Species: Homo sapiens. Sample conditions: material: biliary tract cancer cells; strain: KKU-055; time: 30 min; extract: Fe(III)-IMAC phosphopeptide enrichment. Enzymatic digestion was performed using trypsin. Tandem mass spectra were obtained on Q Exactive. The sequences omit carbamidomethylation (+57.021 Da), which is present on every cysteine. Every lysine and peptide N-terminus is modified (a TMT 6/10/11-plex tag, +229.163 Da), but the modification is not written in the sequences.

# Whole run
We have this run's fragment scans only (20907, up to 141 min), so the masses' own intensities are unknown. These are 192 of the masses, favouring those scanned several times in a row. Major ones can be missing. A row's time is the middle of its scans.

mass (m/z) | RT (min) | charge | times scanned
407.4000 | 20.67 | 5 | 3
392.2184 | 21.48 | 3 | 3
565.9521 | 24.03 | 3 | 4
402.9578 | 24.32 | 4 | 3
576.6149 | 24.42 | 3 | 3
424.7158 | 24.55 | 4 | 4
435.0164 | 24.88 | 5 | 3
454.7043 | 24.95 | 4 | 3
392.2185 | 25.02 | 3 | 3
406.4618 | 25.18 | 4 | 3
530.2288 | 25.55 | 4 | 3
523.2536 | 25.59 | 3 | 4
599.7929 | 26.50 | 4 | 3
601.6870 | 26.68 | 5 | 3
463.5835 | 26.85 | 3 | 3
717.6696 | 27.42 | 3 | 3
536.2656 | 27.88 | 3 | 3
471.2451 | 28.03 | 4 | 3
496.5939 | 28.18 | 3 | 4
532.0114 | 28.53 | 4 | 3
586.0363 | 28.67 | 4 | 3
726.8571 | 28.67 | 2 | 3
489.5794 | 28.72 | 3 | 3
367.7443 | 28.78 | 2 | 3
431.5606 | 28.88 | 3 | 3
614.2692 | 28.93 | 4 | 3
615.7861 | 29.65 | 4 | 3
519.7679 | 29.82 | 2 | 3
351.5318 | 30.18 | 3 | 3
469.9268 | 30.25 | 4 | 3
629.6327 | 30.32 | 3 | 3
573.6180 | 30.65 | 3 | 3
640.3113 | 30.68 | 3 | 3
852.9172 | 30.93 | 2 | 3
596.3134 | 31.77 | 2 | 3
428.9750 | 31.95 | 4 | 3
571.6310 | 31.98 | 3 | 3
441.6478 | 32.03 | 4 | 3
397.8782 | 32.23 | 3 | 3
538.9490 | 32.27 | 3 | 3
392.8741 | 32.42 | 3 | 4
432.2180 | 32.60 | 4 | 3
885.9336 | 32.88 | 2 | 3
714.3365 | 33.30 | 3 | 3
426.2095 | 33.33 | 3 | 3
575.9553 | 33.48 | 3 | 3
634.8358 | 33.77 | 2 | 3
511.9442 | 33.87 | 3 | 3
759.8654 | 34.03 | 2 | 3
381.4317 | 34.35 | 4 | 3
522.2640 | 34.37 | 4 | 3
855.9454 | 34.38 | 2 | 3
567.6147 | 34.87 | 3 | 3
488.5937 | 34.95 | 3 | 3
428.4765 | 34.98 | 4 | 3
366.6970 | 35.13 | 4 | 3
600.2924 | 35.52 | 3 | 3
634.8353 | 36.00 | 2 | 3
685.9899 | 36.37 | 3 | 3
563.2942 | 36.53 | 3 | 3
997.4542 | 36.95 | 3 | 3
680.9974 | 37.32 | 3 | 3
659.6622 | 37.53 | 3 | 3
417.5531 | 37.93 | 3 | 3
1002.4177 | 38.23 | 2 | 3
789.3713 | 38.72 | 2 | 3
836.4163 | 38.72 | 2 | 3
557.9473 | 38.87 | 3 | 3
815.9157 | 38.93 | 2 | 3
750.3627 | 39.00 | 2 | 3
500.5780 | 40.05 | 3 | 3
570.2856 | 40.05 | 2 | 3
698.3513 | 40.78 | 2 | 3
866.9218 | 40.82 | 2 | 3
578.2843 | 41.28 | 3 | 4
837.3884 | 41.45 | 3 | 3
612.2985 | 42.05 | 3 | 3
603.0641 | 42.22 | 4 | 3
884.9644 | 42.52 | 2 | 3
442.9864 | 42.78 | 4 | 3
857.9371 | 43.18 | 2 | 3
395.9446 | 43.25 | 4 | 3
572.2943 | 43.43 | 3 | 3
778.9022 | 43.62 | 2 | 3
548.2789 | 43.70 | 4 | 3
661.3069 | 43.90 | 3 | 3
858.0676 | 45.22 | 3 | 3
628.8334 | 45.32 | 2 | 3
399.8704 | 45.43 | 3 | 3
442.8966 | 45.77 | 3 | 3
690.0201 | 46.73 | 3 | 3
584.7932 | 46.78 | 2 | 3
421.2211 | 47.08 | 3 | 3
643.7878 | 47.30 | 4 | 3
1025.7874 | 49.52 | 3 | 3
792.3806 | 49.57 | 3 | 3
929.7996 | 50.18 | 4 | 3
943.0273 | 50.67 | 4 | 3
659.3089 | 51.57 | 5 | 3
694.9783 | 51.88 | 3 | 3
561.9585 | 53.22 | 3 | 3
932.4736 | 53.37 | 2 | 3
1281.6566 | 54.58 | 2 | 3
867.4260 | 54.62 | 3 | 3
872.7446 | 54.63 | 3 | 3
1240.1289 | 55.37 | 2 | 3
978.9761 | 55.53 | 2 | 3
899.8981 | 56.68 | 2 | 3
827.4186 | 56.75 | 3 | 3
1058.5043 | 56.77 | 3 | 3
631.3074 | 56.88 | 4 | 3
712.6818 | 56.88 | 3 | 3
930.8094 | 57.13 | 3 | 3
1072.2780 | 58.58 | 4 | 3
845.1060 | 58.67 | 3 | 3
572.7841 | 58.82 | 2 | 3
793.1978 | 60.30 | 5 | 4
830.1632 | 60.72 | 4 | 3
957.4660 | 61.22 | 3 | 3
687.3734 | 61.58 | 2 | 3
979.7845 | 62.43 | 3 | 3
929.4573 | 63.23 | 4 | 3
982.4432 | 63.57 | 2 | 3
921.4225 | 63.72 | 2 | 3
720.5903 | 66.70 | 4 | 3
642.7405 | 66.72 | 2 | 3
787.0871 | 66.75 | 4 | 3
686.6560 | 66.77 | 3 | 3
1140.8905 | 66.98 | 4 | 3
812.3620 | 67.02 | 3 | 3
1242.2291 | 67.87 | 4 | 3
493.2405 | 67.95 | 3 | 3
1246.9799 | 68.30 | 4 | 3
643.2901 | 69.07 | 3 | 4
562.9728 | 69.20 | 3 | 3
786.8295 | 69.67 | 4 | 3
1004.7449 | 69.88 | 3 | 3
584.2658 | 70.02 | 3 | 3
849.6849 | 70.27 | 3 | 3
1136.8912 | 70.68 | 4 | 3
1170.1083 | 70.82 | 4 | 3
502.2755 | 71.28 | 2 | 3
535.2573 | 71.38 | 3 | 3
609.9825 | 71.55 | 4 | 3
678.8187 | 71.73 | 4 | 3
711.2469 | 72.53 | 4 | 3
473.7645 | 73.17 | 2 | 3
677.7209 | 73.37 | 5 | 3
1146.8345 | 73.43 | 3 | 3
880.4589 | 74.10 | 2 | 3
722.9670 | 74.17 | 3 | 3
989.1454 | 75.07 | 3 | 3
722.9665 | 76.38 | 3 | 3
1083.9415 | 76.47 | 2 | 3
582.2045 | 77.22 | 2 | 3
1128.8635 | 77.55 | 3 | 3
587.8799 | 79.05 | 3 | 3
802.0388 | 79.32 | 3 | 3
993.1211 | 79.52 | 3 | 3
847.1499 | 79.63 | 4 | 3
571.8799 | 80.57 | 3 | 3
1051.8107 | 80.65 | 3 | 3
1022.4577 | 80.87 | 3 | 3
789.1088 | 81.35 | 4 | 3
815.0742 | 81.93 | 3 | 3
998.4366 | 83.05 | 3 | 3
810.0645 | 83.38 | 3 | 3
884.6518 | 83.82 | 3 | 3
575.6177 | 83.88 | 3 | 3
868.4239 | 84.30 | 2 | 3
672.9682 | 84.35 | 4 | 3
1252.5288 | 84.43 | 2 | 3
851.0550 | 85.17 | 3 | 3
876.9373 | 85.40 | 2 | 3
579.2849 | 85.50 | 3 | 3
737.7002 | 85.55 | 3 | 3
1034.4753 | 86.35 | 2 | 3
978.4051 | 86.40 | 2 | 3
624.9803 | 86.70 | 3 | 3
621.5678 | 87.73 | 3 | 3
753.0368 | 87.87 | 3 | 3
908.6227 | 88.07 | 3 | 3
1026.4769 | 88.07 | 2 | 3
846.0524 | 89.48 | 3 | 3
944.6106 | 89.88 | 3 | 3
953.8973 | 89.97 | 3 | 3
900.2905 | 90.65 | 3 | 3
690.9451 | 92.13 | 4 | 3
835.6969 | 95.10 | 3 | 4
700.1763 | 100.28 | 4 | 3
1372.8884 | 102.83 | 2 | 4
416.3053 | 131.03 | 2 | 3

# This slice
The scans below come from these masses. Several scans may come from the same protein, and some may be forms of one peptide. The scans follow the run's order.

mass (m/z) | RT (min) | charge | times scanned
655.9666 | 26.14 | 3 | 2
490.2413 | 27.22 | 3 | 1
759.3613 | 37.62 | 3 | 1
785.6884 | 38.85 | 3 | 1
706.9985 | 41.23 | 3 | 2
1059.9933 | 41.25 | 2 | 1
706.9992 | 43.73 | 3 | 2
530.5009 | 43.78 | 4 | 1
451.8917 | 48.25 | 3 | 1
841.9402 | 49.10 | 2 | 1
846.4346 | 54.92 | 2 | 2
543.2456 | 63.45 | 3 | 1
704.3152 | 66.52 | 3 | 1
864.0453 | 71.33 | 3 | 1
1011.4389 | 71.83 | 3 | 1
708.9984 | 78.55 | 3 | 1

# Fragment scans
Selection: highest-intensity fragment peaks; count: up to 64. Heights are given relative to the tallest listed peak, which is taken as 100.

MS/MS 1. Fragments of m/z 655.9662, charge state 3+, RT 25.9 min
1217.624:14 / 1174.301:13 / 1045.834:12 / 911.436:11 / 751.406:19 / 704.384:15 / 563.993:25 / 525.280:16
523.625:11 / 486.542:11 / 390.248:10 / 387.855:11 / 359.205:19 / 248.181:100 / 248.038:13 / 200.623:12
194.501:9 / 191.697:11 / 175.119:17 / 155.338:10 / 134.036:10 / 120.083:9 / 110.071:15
Candidate: no confident match

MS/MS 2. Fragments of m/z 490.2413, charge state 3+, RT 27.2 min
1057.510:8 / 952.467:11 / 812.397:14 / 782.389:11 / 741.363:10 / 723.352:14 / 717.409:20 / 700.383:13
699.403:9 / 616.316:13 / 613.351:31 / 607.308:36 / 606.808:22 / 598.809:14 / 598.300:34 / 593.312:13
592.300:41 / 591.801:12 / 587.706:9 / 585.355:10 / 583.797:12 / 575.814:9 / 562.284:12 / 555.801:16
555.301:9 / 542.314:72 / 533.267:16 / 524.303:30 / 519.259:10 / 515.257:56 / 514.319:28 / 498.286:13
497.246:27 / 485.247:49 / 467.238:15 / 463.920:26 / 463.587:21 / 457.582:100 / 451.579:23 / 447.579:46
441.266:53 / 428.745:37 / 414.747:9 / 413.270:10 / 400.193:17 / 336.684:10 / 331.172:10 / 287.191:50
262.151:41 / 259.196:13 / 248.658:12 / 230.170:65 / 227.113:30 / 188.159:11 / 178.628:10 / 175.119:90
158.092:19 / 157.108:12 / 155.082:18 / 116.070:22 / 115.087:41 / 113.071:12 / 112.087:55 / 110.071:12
Candidate: GPGTASRPSS(ph)SR
Probability: 0.85
Other candidates: GPGTASRPSSS(ph)R (prob. 0.05)
Source protein: Vimentin (VIM, P08670)
Ions assigned for the leading candidate:
457.58	precursor-H3PO4+++
175.12	y1
542.31	b4
230.17	intact tag
515.26	y5-H3PO4
112.09	imm. R-NH3
441.27	b3
287.19	b1
262.15	y2
428.75	b7++
613.35	b5
524.30	b4-H2O
514.32	a4
158.09	y1-NH3
155.08	int(PG)
598.81	b11-H3PO4++
259.20	a1
700.38	b6
157.11	y1-H2O
331.17	y3-H3PO4
585.36	a5
413.27	a3
555.30	b10-H3PO4++

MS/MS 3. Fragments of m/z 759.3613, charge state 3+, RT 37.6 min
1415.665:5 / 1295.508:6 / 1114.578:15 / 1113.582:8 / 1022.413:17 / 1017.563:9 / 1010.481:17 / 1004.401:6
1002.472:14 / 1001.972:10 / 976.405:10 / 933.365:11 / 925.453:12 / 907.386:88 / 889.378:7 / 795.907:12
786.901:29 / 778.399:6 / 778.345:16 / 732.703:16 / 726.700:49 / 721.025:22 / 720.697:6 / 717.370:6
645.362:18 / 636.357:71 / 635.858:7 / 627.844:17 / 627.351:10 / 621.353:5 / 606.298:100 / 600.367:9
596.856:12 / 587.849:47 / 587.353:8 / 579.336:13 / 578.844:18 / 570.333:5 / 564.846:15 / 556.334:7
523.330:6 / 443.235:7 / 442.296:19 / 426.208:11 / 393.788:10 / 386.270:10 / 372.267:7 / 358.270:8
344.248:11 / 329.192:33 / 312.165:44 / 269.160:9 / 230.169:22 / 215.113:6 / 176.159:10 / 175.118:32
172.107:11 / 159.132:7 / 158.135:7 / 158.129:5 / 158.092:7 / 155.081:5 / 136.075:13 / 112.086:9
Candidate: RKASGS(ph)EN(deam)EGDYNPGR
Probability: 0.90
Source protein: DNA topoisomerase 2-beta (TOP2B, Q02880)
Ions assigned:
606.30	y5
907.39	y8
636.36	b8-H3PO4++
726.70	precursor-H3PO4+++
312.17	y3-NH3
329.19	y3
175.12	y1
786.90	b11-H3PO4++
230.17	intact tag
442.30	b4-H2O++
578.84	b7-H3PO4++
1022.41	y9
778.35	y7
136.08	imm. Y
925.45	b13-H3PO4++
426.21	y4-NH3
386.27	b1
112.09	imm. R-NH3
889.38	y8-H2O
158.09	y1-NH3
443.24	y4
372.27	b2++
1004.40	y9-H2O
215.11	y2-NH3
155.08	int(PG)

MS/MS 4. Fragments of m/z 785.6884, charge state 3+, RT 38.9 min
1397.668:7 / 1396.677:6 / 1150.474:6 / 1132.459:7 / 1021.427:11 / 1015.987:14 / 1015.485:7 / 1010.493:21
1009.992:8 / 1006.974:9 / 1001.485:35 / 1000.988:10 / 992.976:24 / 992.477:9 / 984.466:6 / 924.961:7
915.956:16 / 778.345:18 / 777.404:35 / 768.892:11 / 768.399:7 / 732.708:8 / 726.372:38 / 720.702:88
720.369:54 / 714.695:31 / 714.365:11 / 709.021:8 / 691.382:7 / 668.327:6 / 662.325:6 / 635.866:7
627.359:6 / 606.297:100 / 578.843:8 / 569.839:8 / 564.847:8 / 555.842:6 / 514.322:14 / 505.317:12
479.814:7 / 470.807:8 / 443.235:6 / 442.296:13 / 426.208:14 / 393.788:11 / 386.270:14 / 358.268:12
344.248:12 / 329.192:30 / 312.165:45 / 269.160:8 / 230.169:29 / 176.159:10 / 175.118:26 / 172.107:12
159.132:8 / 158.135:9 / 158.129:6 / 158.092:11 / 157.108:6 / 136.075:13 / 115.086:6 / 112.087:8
Compared with scan 3, the neutral mass is about 78.98 Da heavier. The peaks in common include that scan's b1, y1, y3, y4, y5 and y7.
Candidate: RKAS(ph)GS(ph)ENEGDYNPGR
Probability: 0.99
Source protein: DNA topoisomerase 2-beta (TOP2B, Q02880)
Ions assigned:
606.30	y5
312.17	y3-NH3
329.19	y3
230.17	intact tag
175.12	y1
778.35	y7
426.21	y4-NH3
386.27	b1
442.30	b4-H3PO4++
136.08	imm. Y
158.09	y1-NH3
1021.43	y9
112.09	imm. R-NH3
470.81	b5-H3PO4++
1132.46	y10-H2O
157.11	y1-H2O
443.24	y4
1150.47	y10

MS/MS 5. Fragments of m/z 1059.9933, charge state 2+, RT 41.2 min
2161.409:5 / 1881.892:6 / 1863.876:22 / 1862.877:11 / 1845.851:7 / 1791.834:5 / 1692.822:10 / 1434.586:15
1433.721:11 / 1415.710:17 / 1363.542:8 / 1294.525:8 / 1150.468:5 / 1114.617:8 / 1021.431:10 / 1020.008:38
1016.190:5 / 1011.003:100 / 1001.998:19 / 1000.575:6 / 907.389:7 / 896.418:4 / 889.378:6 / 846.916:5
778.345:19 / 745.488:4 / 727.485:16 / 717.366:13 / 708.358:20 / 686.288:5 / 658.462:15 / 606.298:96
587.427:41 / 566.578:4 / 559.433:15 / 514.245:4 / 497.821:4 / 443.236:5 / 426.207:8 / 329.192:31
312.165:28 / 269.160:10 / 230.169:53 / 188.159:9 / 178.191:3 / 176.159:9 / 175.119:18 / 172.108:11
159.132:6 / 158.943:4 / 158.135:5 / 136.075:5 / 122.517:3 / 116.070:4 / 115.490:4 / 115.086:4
Against scan 4, this peptide measures about 236.07 Da lighter. The peaks in common include that scan's y1, y3, y4, y5, y7, y9 and y10.
Candidate: KAS(ph)GSENEGDYNPGR
Probability: 0.80
Other candidates: KASGS(ph)ENEGDYNPGR (prob. 0.20)
Source protein: DNA topoisomerase 2-beta (TOP2B, Q02880)
Ions assigned for the leading candidate:
1011.00	precursor-H3PO4++
606.30	y5
230.17	intact tag
587.43	b1
329.19	y3
312.17	y3-NH3
708.36	b10-H3PO4++
778.35	y7
175.12	y1
1415.71	b10-H3PO4
727.49	b3-H3PO4
1434.59	y14-H3PO4
559.43	a1
658.46	b2
1021.43	y9
1692.82	b12-H3PO4
1363.54	y13-H3PO4
1294.53	y12
426.21	y4-NH3
1114.62	b7-H3PO4
907.39	y8
889.38	y8-H2O
1000.58	b6-H3PO4
1150.47	y10
846.92	b12-H3PO4++
136.08	imm. Y
443.24	y4

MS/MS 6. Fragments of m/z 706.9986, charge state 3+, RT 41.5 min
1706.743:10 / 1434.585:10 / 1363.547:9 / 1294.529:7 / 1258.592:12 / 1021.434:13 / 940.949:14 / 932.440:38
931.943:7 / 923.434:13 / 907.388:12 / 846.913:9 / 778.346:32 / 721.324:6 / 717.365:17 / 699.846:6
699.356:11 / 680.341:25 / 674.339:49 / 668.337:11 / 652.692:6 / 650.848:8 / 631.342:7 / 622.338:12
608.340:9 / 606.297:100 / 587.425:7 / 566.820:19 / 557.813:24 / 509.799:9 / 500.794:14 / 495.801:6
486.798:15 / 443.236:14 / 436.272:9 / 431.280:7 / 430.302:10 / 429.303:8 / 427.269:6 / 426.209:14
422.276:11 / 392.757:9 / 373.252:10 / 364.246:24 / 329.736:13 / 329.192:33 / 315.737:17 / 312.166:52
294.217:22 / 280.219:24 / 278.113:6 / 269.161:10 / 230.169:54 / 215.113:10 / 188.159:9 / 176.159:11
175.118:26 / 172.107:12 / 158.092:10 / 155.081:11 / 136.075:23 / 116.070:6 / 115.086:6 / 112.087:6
Compared with scan 4, the neutral mass is about 236.07 Da lighter. Shared peaks include that scan's y1, y3, y4, y5, y7 and y9.
Candidate: KAS(ph)GSENEGDYNPGR
Probability: 0.98
Source protein: DNA topoisomerase 2-beta (TOP2B, Q02880)
Ions assigned:
606.30	y5
230.17	intact tag
312.17	y3-NH3
674.34	precursor-H3PO4+++
329.19	y3
778.35	y7
175.12	y1
557.81	b7-H3PO4++
364.25	b3-H3PO4++
136.08	imm. Y
294.22	b1++
500.79	b6-H3PO4++
443.24	y4
426.21	y4-NH3
329.74	b2++
1021.43	y9
622.34	b8-H3PO4++
907.39	y8
155.08	int(PG)
215.11	y2-NH3
1434.59	y14-H3PO4
158.09	y1-NH3
1363.55	y13-H3PO4
392.76	b4-H3PO4++
846.91	b12-H3PO4++
436.27	b5-H3PO4++
650.85	b9-H3PO4++
587.43	b1
1294.53	y12
112.09	imm. R-NH3
278.11	int(YN)
721.32	y6

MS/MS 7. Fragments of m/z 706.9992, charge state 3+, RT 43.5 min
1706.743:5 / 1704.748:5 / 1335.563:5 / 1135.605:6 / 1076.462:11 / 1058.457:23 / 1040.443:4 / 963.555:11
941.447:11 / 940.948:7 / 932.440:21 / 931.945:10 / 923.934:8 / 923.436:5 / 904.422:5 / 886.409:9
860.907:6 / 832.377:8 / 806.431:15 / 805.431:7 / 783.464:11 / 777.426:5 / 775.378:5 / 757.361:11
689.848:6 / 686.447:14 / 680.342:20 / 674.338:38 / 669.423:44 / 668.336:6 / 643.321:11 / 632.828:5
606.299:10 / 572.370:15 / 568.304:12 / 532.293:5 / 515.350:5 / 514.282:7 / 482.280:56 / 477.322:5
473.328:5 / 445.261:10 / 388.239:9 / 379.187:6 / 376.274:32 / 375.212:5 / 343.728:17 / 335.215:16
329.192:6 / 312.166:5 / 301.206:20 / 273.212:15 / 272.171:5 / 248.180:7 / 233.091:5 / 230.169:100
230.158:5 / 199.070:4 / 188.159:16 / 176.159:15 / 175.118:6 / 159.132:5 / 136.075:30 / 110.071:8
Candidate: ASGS(ph)ENEGDYNPGRK
Probability: 0.99
Source protein: DNA topoisomerase 2-beta (TOP2B, Q02880)
Ions assigned:
230.17	intact tag
482.28	y6++
669.42	y4-NH3
674.34	precursor-H3PO4+++
376.27	y1
136.08	imm. Y
1058.46	b9-H3PO4
301.21	b1
343.73	y4++
335.22	y4-NH3++
273.21	a1
572.37	y3-NH3
686.45	y4
568.30	y8++
643.32	b5-H3PO4
783.46	y5-NH3
963.56	y6
757.36	b6-H3PO4
445.26	b3
886.41	b7-H3PO4
388.24	b2
514.28	b4-H3PO4
860.91	y14-H3PO4++
1135.61	y8
689.85	y10++
515.35	y2-NH3
632.83	y9++
1335.56	b11-H3PO4

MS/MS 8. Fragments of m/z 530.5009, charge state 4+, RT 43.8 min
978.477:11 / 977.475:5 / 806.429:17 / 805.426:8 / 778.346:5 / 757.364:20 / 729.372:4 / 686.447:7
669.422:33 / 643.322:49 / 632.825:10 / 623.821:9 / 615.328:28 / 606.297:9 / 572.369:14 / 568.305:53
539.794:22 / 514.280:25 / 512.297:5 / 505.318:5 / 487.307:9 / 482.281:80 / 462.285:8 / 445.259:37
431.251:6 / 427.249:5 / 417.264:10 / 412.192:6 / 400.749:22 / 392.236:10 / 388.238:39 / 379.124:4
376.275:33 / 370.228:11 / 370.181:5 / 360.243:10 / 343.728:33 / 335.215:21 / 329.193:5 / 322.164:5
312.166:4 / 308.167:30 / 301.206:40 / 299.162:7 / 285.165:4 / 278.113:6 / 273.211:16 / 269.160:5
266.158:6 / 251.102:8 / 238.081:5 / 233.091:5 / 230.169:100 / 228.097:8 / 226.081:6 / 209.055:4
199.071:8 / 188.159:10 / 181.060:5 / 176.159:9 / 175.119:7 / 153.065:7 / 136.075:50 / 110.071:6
The same neutral mass as scan 7, at another charge and at about the same time. Recurring here: that scan's b2, b3, y1, y4, y4++, y6++, y8++ and y9++.
Candidate: ASGS(ph)ENEGDYNPGRK
Probability: 0.98
Source protein: DNA topoisomerase 2-beta (TOP2B, Q02880)
Ions assigned:
230.17	intact tag
482.28	y6++
568.31	y8++
136.08	imm. Y
643.32	b5-H3PO4
301.21	b1
388.24	b2
445.26	b3
669.42	y4-NH3
343.73	y4++
376.28	y1
514.28	b4-H3PO4
539.79	y7++
400.75	y5++
335.22	y4-NH3++
757.36	b6-H3PO4
273.21	a1
572.37	y3-NH3
370.23	b2-H2O
632.83	y9++
392.24	y5-NH3++
360.24	a2
417.26	a3
623.82	y9-H2O++
686.45	y4
278.11	int(YN)
427.25	b3-H2O

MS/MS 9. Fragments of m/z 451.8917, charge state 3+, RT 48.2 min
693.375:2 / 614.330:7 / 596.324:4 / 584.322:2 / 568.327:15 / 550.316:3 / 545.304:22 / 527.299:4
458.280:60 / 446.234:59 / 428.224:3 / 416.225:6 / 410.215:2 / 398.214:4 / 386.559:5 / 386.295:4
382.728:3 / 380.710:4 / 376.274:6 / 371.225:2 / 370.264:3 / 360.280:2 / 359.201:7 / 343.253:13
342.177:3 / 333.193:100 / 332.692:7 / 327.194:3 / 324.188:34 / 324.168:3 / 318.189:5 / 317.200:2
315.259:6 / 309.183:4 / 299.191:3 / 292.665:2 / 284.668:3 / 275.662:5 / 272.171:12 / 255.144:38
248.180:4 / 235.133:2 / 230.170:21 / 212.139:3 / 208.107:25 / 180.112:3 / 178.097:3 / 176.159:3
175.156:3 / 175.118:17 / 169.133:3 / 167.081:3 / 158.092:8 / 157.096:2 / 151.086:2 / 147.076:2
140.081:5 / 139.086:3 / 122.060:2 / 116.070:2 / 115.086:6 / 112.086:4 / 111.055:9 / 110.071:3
Candidate: LDS(ph)SPVSSPR
Probability: 0.55
Other candidates: LDSS(ph)PVSSPR (prob. 0.45)
Source protein: Zinc finger C3H1 domain-containing protein (ZFC3H1, O60293)
Ions assigned for the leading candidate:
458.28	b2
446.23	y4
255.14	y2-NH3
545.30	y5
230.17	intact tag
175.12	y1
343.25	b1
272.17	y2
158.09	y1-NH3
614.33	b4-H3PO4
359.20	y3
315.26	a1
112.09	imm. R-NH3
527.30	b3-H3PO4
342.18	y3-NH3
428.22	y4-H2O

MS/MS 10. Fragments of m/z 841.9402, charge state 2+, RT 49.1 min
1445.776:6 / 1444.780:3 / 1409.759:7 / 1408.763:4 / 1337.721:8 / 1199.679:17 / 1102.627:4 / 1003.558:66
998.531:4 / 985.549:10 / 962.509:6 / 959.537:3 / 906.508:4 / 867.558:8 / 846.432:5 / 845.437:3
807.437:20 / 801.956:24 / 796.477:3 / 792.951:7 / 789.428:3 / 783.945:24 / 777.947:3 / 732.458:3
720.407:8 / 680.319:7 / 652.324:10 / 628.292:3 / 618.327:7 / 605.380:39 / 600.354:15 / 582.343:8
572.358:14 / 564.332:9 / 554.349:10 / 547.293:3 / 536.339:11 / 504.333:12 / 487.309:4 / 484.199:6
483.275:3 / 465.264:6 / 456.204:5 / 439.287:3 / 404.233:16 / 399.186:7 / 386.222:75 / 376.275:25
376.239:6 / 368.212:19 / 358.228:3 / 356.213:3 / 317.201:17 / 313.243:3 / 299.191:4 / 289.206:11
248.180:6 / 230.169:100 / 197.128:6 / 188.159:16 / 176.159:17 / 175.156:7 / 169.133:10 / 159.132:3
Candidate: SS(ph)PVPVSDTQK
Probability: 0.99
Source protein: Nucleolar protein 8 (NOL8, Q76FK4)
Ions assigned:
230.17	intact tag
386.22	b2-H3PO4
1003.56	y7
605.38	y3
376.28	y1
807.44	y5
317.20	b1
1199.68	y9
504.33	y2
289.21	a1
652.32	a4
985.55	y7-H2O
169.13	int(PV-CO)
720.41	y4
582.34	b4-H3PO4
792.95	precursor-H3PO4++
399.19	int(PVSD)
680.32	b4
484.20	b2
197.13	int(PV)
456.20	a2
487.31	y2-NH3
906.51	y6
1102.63	y8
789.43	y5-H2O
483.28	b3-H3PO4
628.29	int(PVSDTQ)

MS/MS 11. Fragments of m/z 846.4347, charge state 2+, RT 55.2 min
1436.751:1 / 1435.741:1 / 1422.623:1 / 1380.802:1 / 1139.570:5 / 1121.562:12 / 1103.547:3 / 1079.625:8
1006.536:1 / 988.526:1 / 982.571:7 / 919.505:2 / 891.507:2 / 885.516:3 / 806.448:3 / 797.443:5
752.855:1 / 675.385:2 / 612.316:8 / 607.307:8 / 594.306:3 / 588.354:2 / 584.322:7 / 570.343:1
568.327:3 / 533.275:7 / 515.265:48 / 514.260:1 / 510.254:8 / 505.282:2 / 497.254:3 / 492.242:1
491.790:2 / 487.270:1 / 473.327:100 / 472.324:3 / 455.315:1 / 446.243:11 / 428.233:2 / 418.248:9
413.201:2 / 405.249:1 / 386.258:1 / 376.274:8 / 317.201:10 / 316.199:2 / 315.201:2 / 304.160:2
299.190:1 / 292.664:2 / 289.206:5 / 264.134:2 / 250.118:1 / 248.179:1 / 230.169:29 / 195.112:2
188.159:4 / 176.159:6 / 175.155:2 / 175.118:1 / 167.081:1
Candidate: SES(ph)PPPLSDPK
Probability: 0.99
Source protein: Bromodomain-containing protein 3 (BRD3, Q15059)
Ions assigned:
473.33	y2
515.27	b3-H3PO4
230.17	intact tag
1121.56	b9-H3PO4
446.24	b2
317.20	b1
418.25	a2
376.27	y1
510.25	int(PPLSD)
607.31	int(PPPLSD)
612.32	b4-H3PO4
1079.63	y8
982.57	y7
289.21	a1
797.44	precursor-H3PO4++
885.52	y6
413.20	int(PLSD)
675.39	y4
491.79	y7++
588.35	y3
195.11	int(PP)
919.51	b7-H3PO4
428.23	b2-H2O
1006.54	b8-H3PO4
455.32	y2-H2O
570.34	y3-H2O
405.25	int(PPPL)

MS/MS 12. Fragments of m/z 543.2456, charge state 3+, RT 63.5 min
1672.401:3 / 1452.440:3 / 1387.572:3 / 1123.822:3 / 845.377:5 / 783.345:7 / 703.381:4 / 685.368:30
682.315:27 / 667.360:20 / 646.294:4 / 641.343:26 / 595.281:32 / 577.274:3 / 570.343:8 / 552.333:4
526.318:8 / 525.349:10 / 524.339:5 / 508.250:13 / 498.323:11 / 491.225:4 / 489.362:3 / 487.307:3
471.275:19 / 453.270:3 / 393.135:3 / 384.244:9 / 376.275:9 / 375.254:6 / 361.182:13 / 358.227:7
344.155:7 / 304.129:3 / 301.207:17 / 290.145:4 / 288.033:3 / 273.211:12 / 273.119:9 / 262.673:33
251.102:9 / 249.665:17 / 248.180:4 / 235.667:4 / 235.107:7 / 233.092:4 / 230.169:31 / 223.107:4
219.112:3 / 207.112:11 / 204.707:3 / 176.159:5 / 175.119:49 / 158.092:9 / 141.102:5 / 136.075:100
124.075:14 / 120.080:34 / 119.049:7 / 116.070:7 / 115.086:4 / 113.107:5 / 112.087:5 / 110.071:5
Candidate: AT(ph)SVDYSSFADR
Probability: 0.60
Other candidates: ATS(ph)VDYSSFADR (prob. 0.35)
Source protein: Isoform 2 of C2 domain-containing protein 5 (C2CD5, Q86YS7-2)
Ions assigned for the leading candidate:
136.08	imm. Y
175.12	y1
120.08	imm. F
595.28	y5
230.17	intact tag
685.37	b5-H3PO4
682.32	y6
471.28	b3-H3PO4
301.21	b1
361.18	y3
508.25	y4
273.21	a1
207.11	int(SF-CO)
384.24	b2-H3PO4
251.10	int(YS)
158.09	y1-NH3
273.12	y2-NH3
570.34	b4-H3PO4
235.11	int(SF)
344.16	y3-NH3
783.35	b5
845.38	y7
112.09	imm. R-NH3
223.11	int(YS-CO)
290.15	y2
233.09	int(YS-H2O)
491.23	y4-NH3
577.27	y5-H2O
219.11	int(FA)

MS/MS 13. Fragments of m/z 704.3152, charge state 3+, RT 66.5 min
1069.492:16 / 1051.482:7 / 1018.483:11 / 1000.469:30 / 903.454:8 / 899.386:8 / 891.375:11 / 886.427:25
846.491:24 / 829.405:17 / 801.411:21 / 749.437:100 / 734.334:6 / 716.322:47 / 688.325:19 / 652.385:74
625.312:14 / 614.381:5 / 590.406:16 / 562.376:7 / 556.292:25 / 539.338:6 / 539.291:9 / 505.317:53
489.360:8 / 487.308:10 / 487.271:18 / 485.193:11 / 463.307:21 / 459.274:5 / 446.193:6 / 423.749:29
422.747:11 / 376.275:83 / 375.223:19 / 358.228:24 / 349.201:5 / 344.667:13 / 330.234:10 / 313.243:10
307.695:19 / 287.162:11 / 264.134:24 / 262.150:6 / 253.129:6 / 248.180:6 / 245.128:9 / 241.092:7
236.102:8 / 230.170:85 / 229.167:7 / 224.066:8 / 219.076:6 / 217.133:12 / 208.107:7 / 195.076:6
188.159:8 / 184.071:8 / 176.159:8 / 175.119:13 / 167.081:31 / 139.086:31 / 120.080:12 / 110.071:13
Candidate: QES(ph)CLGNS(ph)PPFEK
Probability: 0.99
Source protein: Poly(ADP-ribose) glycohydrolase (PARG, Q86W56)
Ions assigned:
749.44	y4
230.17	intact tag
376.28	y1
652.39	y3
505.32	y2
716.32	b4-H3PO4
1000.47	b7-H3PO4
423.75	y5++
886.43	b6-H3PO4
556.29	b3-H3PO4
358.23	b1
846.49	y5
375.22	y4++
487.27	b2
829.41	b5-H3PO4
217.13	int(PF-CO)
120.08	imm. F
487.31	y2-H2O
330.23	a1
245.13	int(PF)
459.27	a2

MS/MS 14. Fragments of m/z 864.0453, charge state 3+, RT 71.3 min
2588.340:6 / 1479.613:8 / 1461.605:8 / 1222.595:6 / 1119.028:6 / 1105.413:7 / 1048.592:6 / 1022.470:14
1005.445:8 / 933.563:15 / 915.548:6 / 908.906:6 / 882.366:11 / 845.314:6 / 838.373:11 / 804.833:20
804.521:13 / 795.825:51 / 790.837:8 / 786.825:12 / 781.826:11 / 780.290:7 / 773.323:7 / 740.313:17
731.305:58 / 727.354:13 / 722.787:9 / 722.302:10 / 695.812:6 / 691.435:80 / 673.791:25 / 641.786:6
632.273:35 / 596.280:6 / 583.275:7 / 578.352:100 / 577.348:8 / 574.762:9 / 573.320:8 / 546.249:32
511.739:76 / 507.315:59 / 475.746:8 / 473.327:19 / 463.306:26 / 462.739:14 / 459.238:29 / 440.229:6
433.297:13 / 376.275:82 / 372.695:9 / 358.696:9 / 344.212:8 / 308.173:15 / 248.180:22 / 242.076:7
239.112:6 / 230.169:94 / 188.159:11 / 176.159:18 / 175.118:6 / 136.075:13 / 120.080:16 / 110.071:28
Candidate: NDREYDS(ph)GDT(ph)DEIIAMK
Probability: 0.99
Source protein: Nucleolar protein 8 (NOL8, Q76FK4)
Ions assigned:
578.35	y3
230.17	intact tag
376.28	y1
691.44	y4
511.74	b6++
507.32	y2
632.27	b9-H3PO4++
546.25	b7-H3PO4++
459.24	b2
308.17	b3++
933.56	y6
1022.47	b6
804.52	y5
727.35	b4-NH3
136.08	imm. Y
372.70	b4++
574.76	b8-H3PO4++
722.79	b10-H3PO4++
1005.45	b6-NH3
344.21	b1
780.29	b11-H3PO4++
1048.59	y7
915.55	y6-H2O

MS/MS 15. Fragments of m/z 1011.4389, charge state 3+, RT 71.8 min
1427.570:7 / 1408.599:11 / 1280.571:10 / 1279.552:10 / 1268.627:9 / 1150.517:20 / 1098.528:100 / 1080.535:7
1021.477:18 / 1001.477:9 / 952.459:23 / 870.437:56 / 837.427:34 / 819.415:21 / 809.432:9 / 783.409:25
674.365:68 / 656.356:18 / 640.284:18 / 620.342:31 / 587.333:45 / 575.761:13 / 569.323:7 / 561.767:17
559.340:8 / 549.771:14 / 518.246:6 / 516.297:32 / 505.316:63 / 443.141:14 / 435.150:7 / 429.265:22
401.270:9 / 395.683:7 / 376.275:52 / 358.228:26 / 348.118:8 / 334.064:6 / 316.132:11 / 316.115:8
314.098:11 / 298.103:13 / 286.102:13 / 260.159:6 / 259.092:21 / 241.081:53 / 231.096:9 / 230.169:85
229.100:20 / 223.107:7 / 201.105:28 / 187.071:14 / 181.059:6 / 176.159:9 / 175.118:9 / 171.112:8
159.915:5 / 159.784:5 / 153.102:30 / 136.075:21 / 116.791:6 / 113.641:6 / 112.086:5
Candidate: QASASYDS(ph)EEEEEGLPMSYDEK
Probability: 0.99
Source protein: Bromodomain-containing protein 3 (BRD3, Q15059)
Ions assigned:
1098.53	y7
230.17	intact tag
674.37	b5
505.32	y2
870.44	y5
241.08	int(EE-H2O)
376.28	y1
587.33	b4
837.43	b6
516.30	b3
620.34	y3
201.11	int(PM-CO)
358.23	b1
783.41	y4
952.46	b7
429.27	b2
259.09	int(EE)
819.42	b6-H2O
136.08	imm. Y
1150.52	b9-H3PO4
229.10	int(PM)
656.36	b5-H2O
1021.48	b8-H3PO4
187.07	int(EG)
549.77	y7++
298.10	int(EEG-H2O)
1408.60	b11-H3PO4
316.13	int(PMS)
1279.55	b10-H3PO4
401.27	a2
231.10	int(EE-CO)
809.43	a6
1268.63	y9
1001.48	y6
559.34	a4
316.12	int(EEG)
171.11	int(GL)
569.32	b4-H2O

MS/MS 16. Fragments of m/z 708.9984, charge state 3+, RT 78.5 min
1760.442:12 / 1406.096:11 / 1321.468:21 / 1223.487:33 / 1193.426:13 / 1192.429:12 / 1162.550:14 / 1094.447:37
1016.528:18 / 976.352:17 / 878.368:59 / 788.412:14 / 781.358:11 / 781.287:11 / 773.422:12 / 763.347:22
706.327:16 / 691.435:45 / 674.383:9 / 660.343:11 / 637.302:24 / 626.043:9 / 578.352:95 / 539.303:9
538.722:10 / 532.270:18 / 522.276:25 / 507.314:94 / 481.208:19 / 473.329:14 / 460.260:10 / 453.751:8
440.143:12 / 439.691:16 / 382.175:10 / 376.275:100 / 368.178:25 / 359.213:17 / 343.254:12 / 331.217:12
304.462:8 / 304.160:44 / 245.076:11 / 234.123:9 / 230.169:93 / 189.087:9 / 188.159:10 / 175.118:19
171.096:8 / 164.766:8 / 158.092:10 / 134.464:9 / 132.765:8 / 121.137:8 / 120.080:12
Relative to scan 14, this peptide measures about 465.14 Da lighter. Recurring here: that scan's y1, y2, y3 and y4.
Candidate: EYDS(ph)GDTDEIIAMK
Probability: 0.99
Source protein: Nucleolar protein 8 (NOL8, Q76FK4)
Ions assigned:
376.28	y1
578.35	y3
507.31	y2
230.17	intact tag
878.37	b6-H3PO4
691.44	y4
1094.45	b8-H3PO4
1223.49	b9-H3PO4
522.28	b2
637.30	b3
763.35	b5-H3PO4
1321.47	b9
359.21	b1
976.35	b6
706.33	b4-H3PO4
1193.43	b8 iso1
1192.43	b8
331.22	a1
245.08	int(DE)

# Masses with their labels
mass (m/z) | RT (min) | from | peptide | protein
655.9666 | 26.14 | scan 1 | unlabelled | -
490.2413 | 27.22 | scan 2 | GPGTASRPSS(ph)SR (site uncertain) | VIM
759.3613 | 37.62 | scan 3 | RKASGS(ph)EN(deam)EGDYNPGR | TOP2B
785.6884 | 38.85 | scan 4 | RKAS(ph)GS(ph)ENEGDYNPGR | TOP2B
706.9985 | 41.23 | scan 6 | KAS(ph)GSENEGDYNPGR | TOP2B
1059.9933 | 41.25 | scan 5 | KAS(ph)GSENEGDYNPGR (site uncertain) | TOP2B
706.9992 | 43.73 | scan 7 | ASGS(ph)ENEGDYNPGRK | TOP2B
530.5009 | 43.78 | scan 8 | ASGS(ph)ENEGDYNPGRK | TOP2B
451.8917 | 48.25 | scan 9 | LDS(ph)SPVSSPR (site uncertain) | ZFC3H1
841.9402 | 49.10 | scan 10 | SS(ph)PVPVSDTQK | NOL8
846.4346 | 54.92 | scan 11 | SES(ph)PPPLSDPK | BRD3
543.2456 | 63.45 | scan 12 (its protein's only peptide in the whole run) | AT(ph)SVDYSSFADR (site uncertain) | C2CD5 (rests on one peptide)
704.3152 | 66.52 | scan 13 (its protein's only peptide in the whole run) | QES(ph)CLGNS(ph)PPFEK | PARG (rests on one peptide)
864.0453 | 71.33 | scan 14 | NDREYDS(ph)GDT(ph)DEIIAMK | NOL8
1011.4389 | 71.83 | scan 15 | QASASYDS(ph)EEEEEGLPMSYDEK | BRD3
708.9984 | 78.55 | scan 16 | EYDS(ph)GDTDEIIAMK | NOL8

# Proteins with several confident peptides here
- Scans 3, 4, 5, 6, 7 and 8: 3 peptides of DNA topoisomerase 2-beta (TOP2B, Q02880). These scans cover residues 1547-1563 of its 1626 residues.
- Scans 10, 14 and 16: 3 peptides of Nucleolar protein 8 (NOL8, Q76FK4). These scans cover residues 267-277 and 372-388 of its 1167 residues.
- Scans 11 and 15: 2 peptides of Bromodomain-containing protein 3 (BRD3, Q15059). These scans cover residues 261-271 and 556-577 of its 726 residues.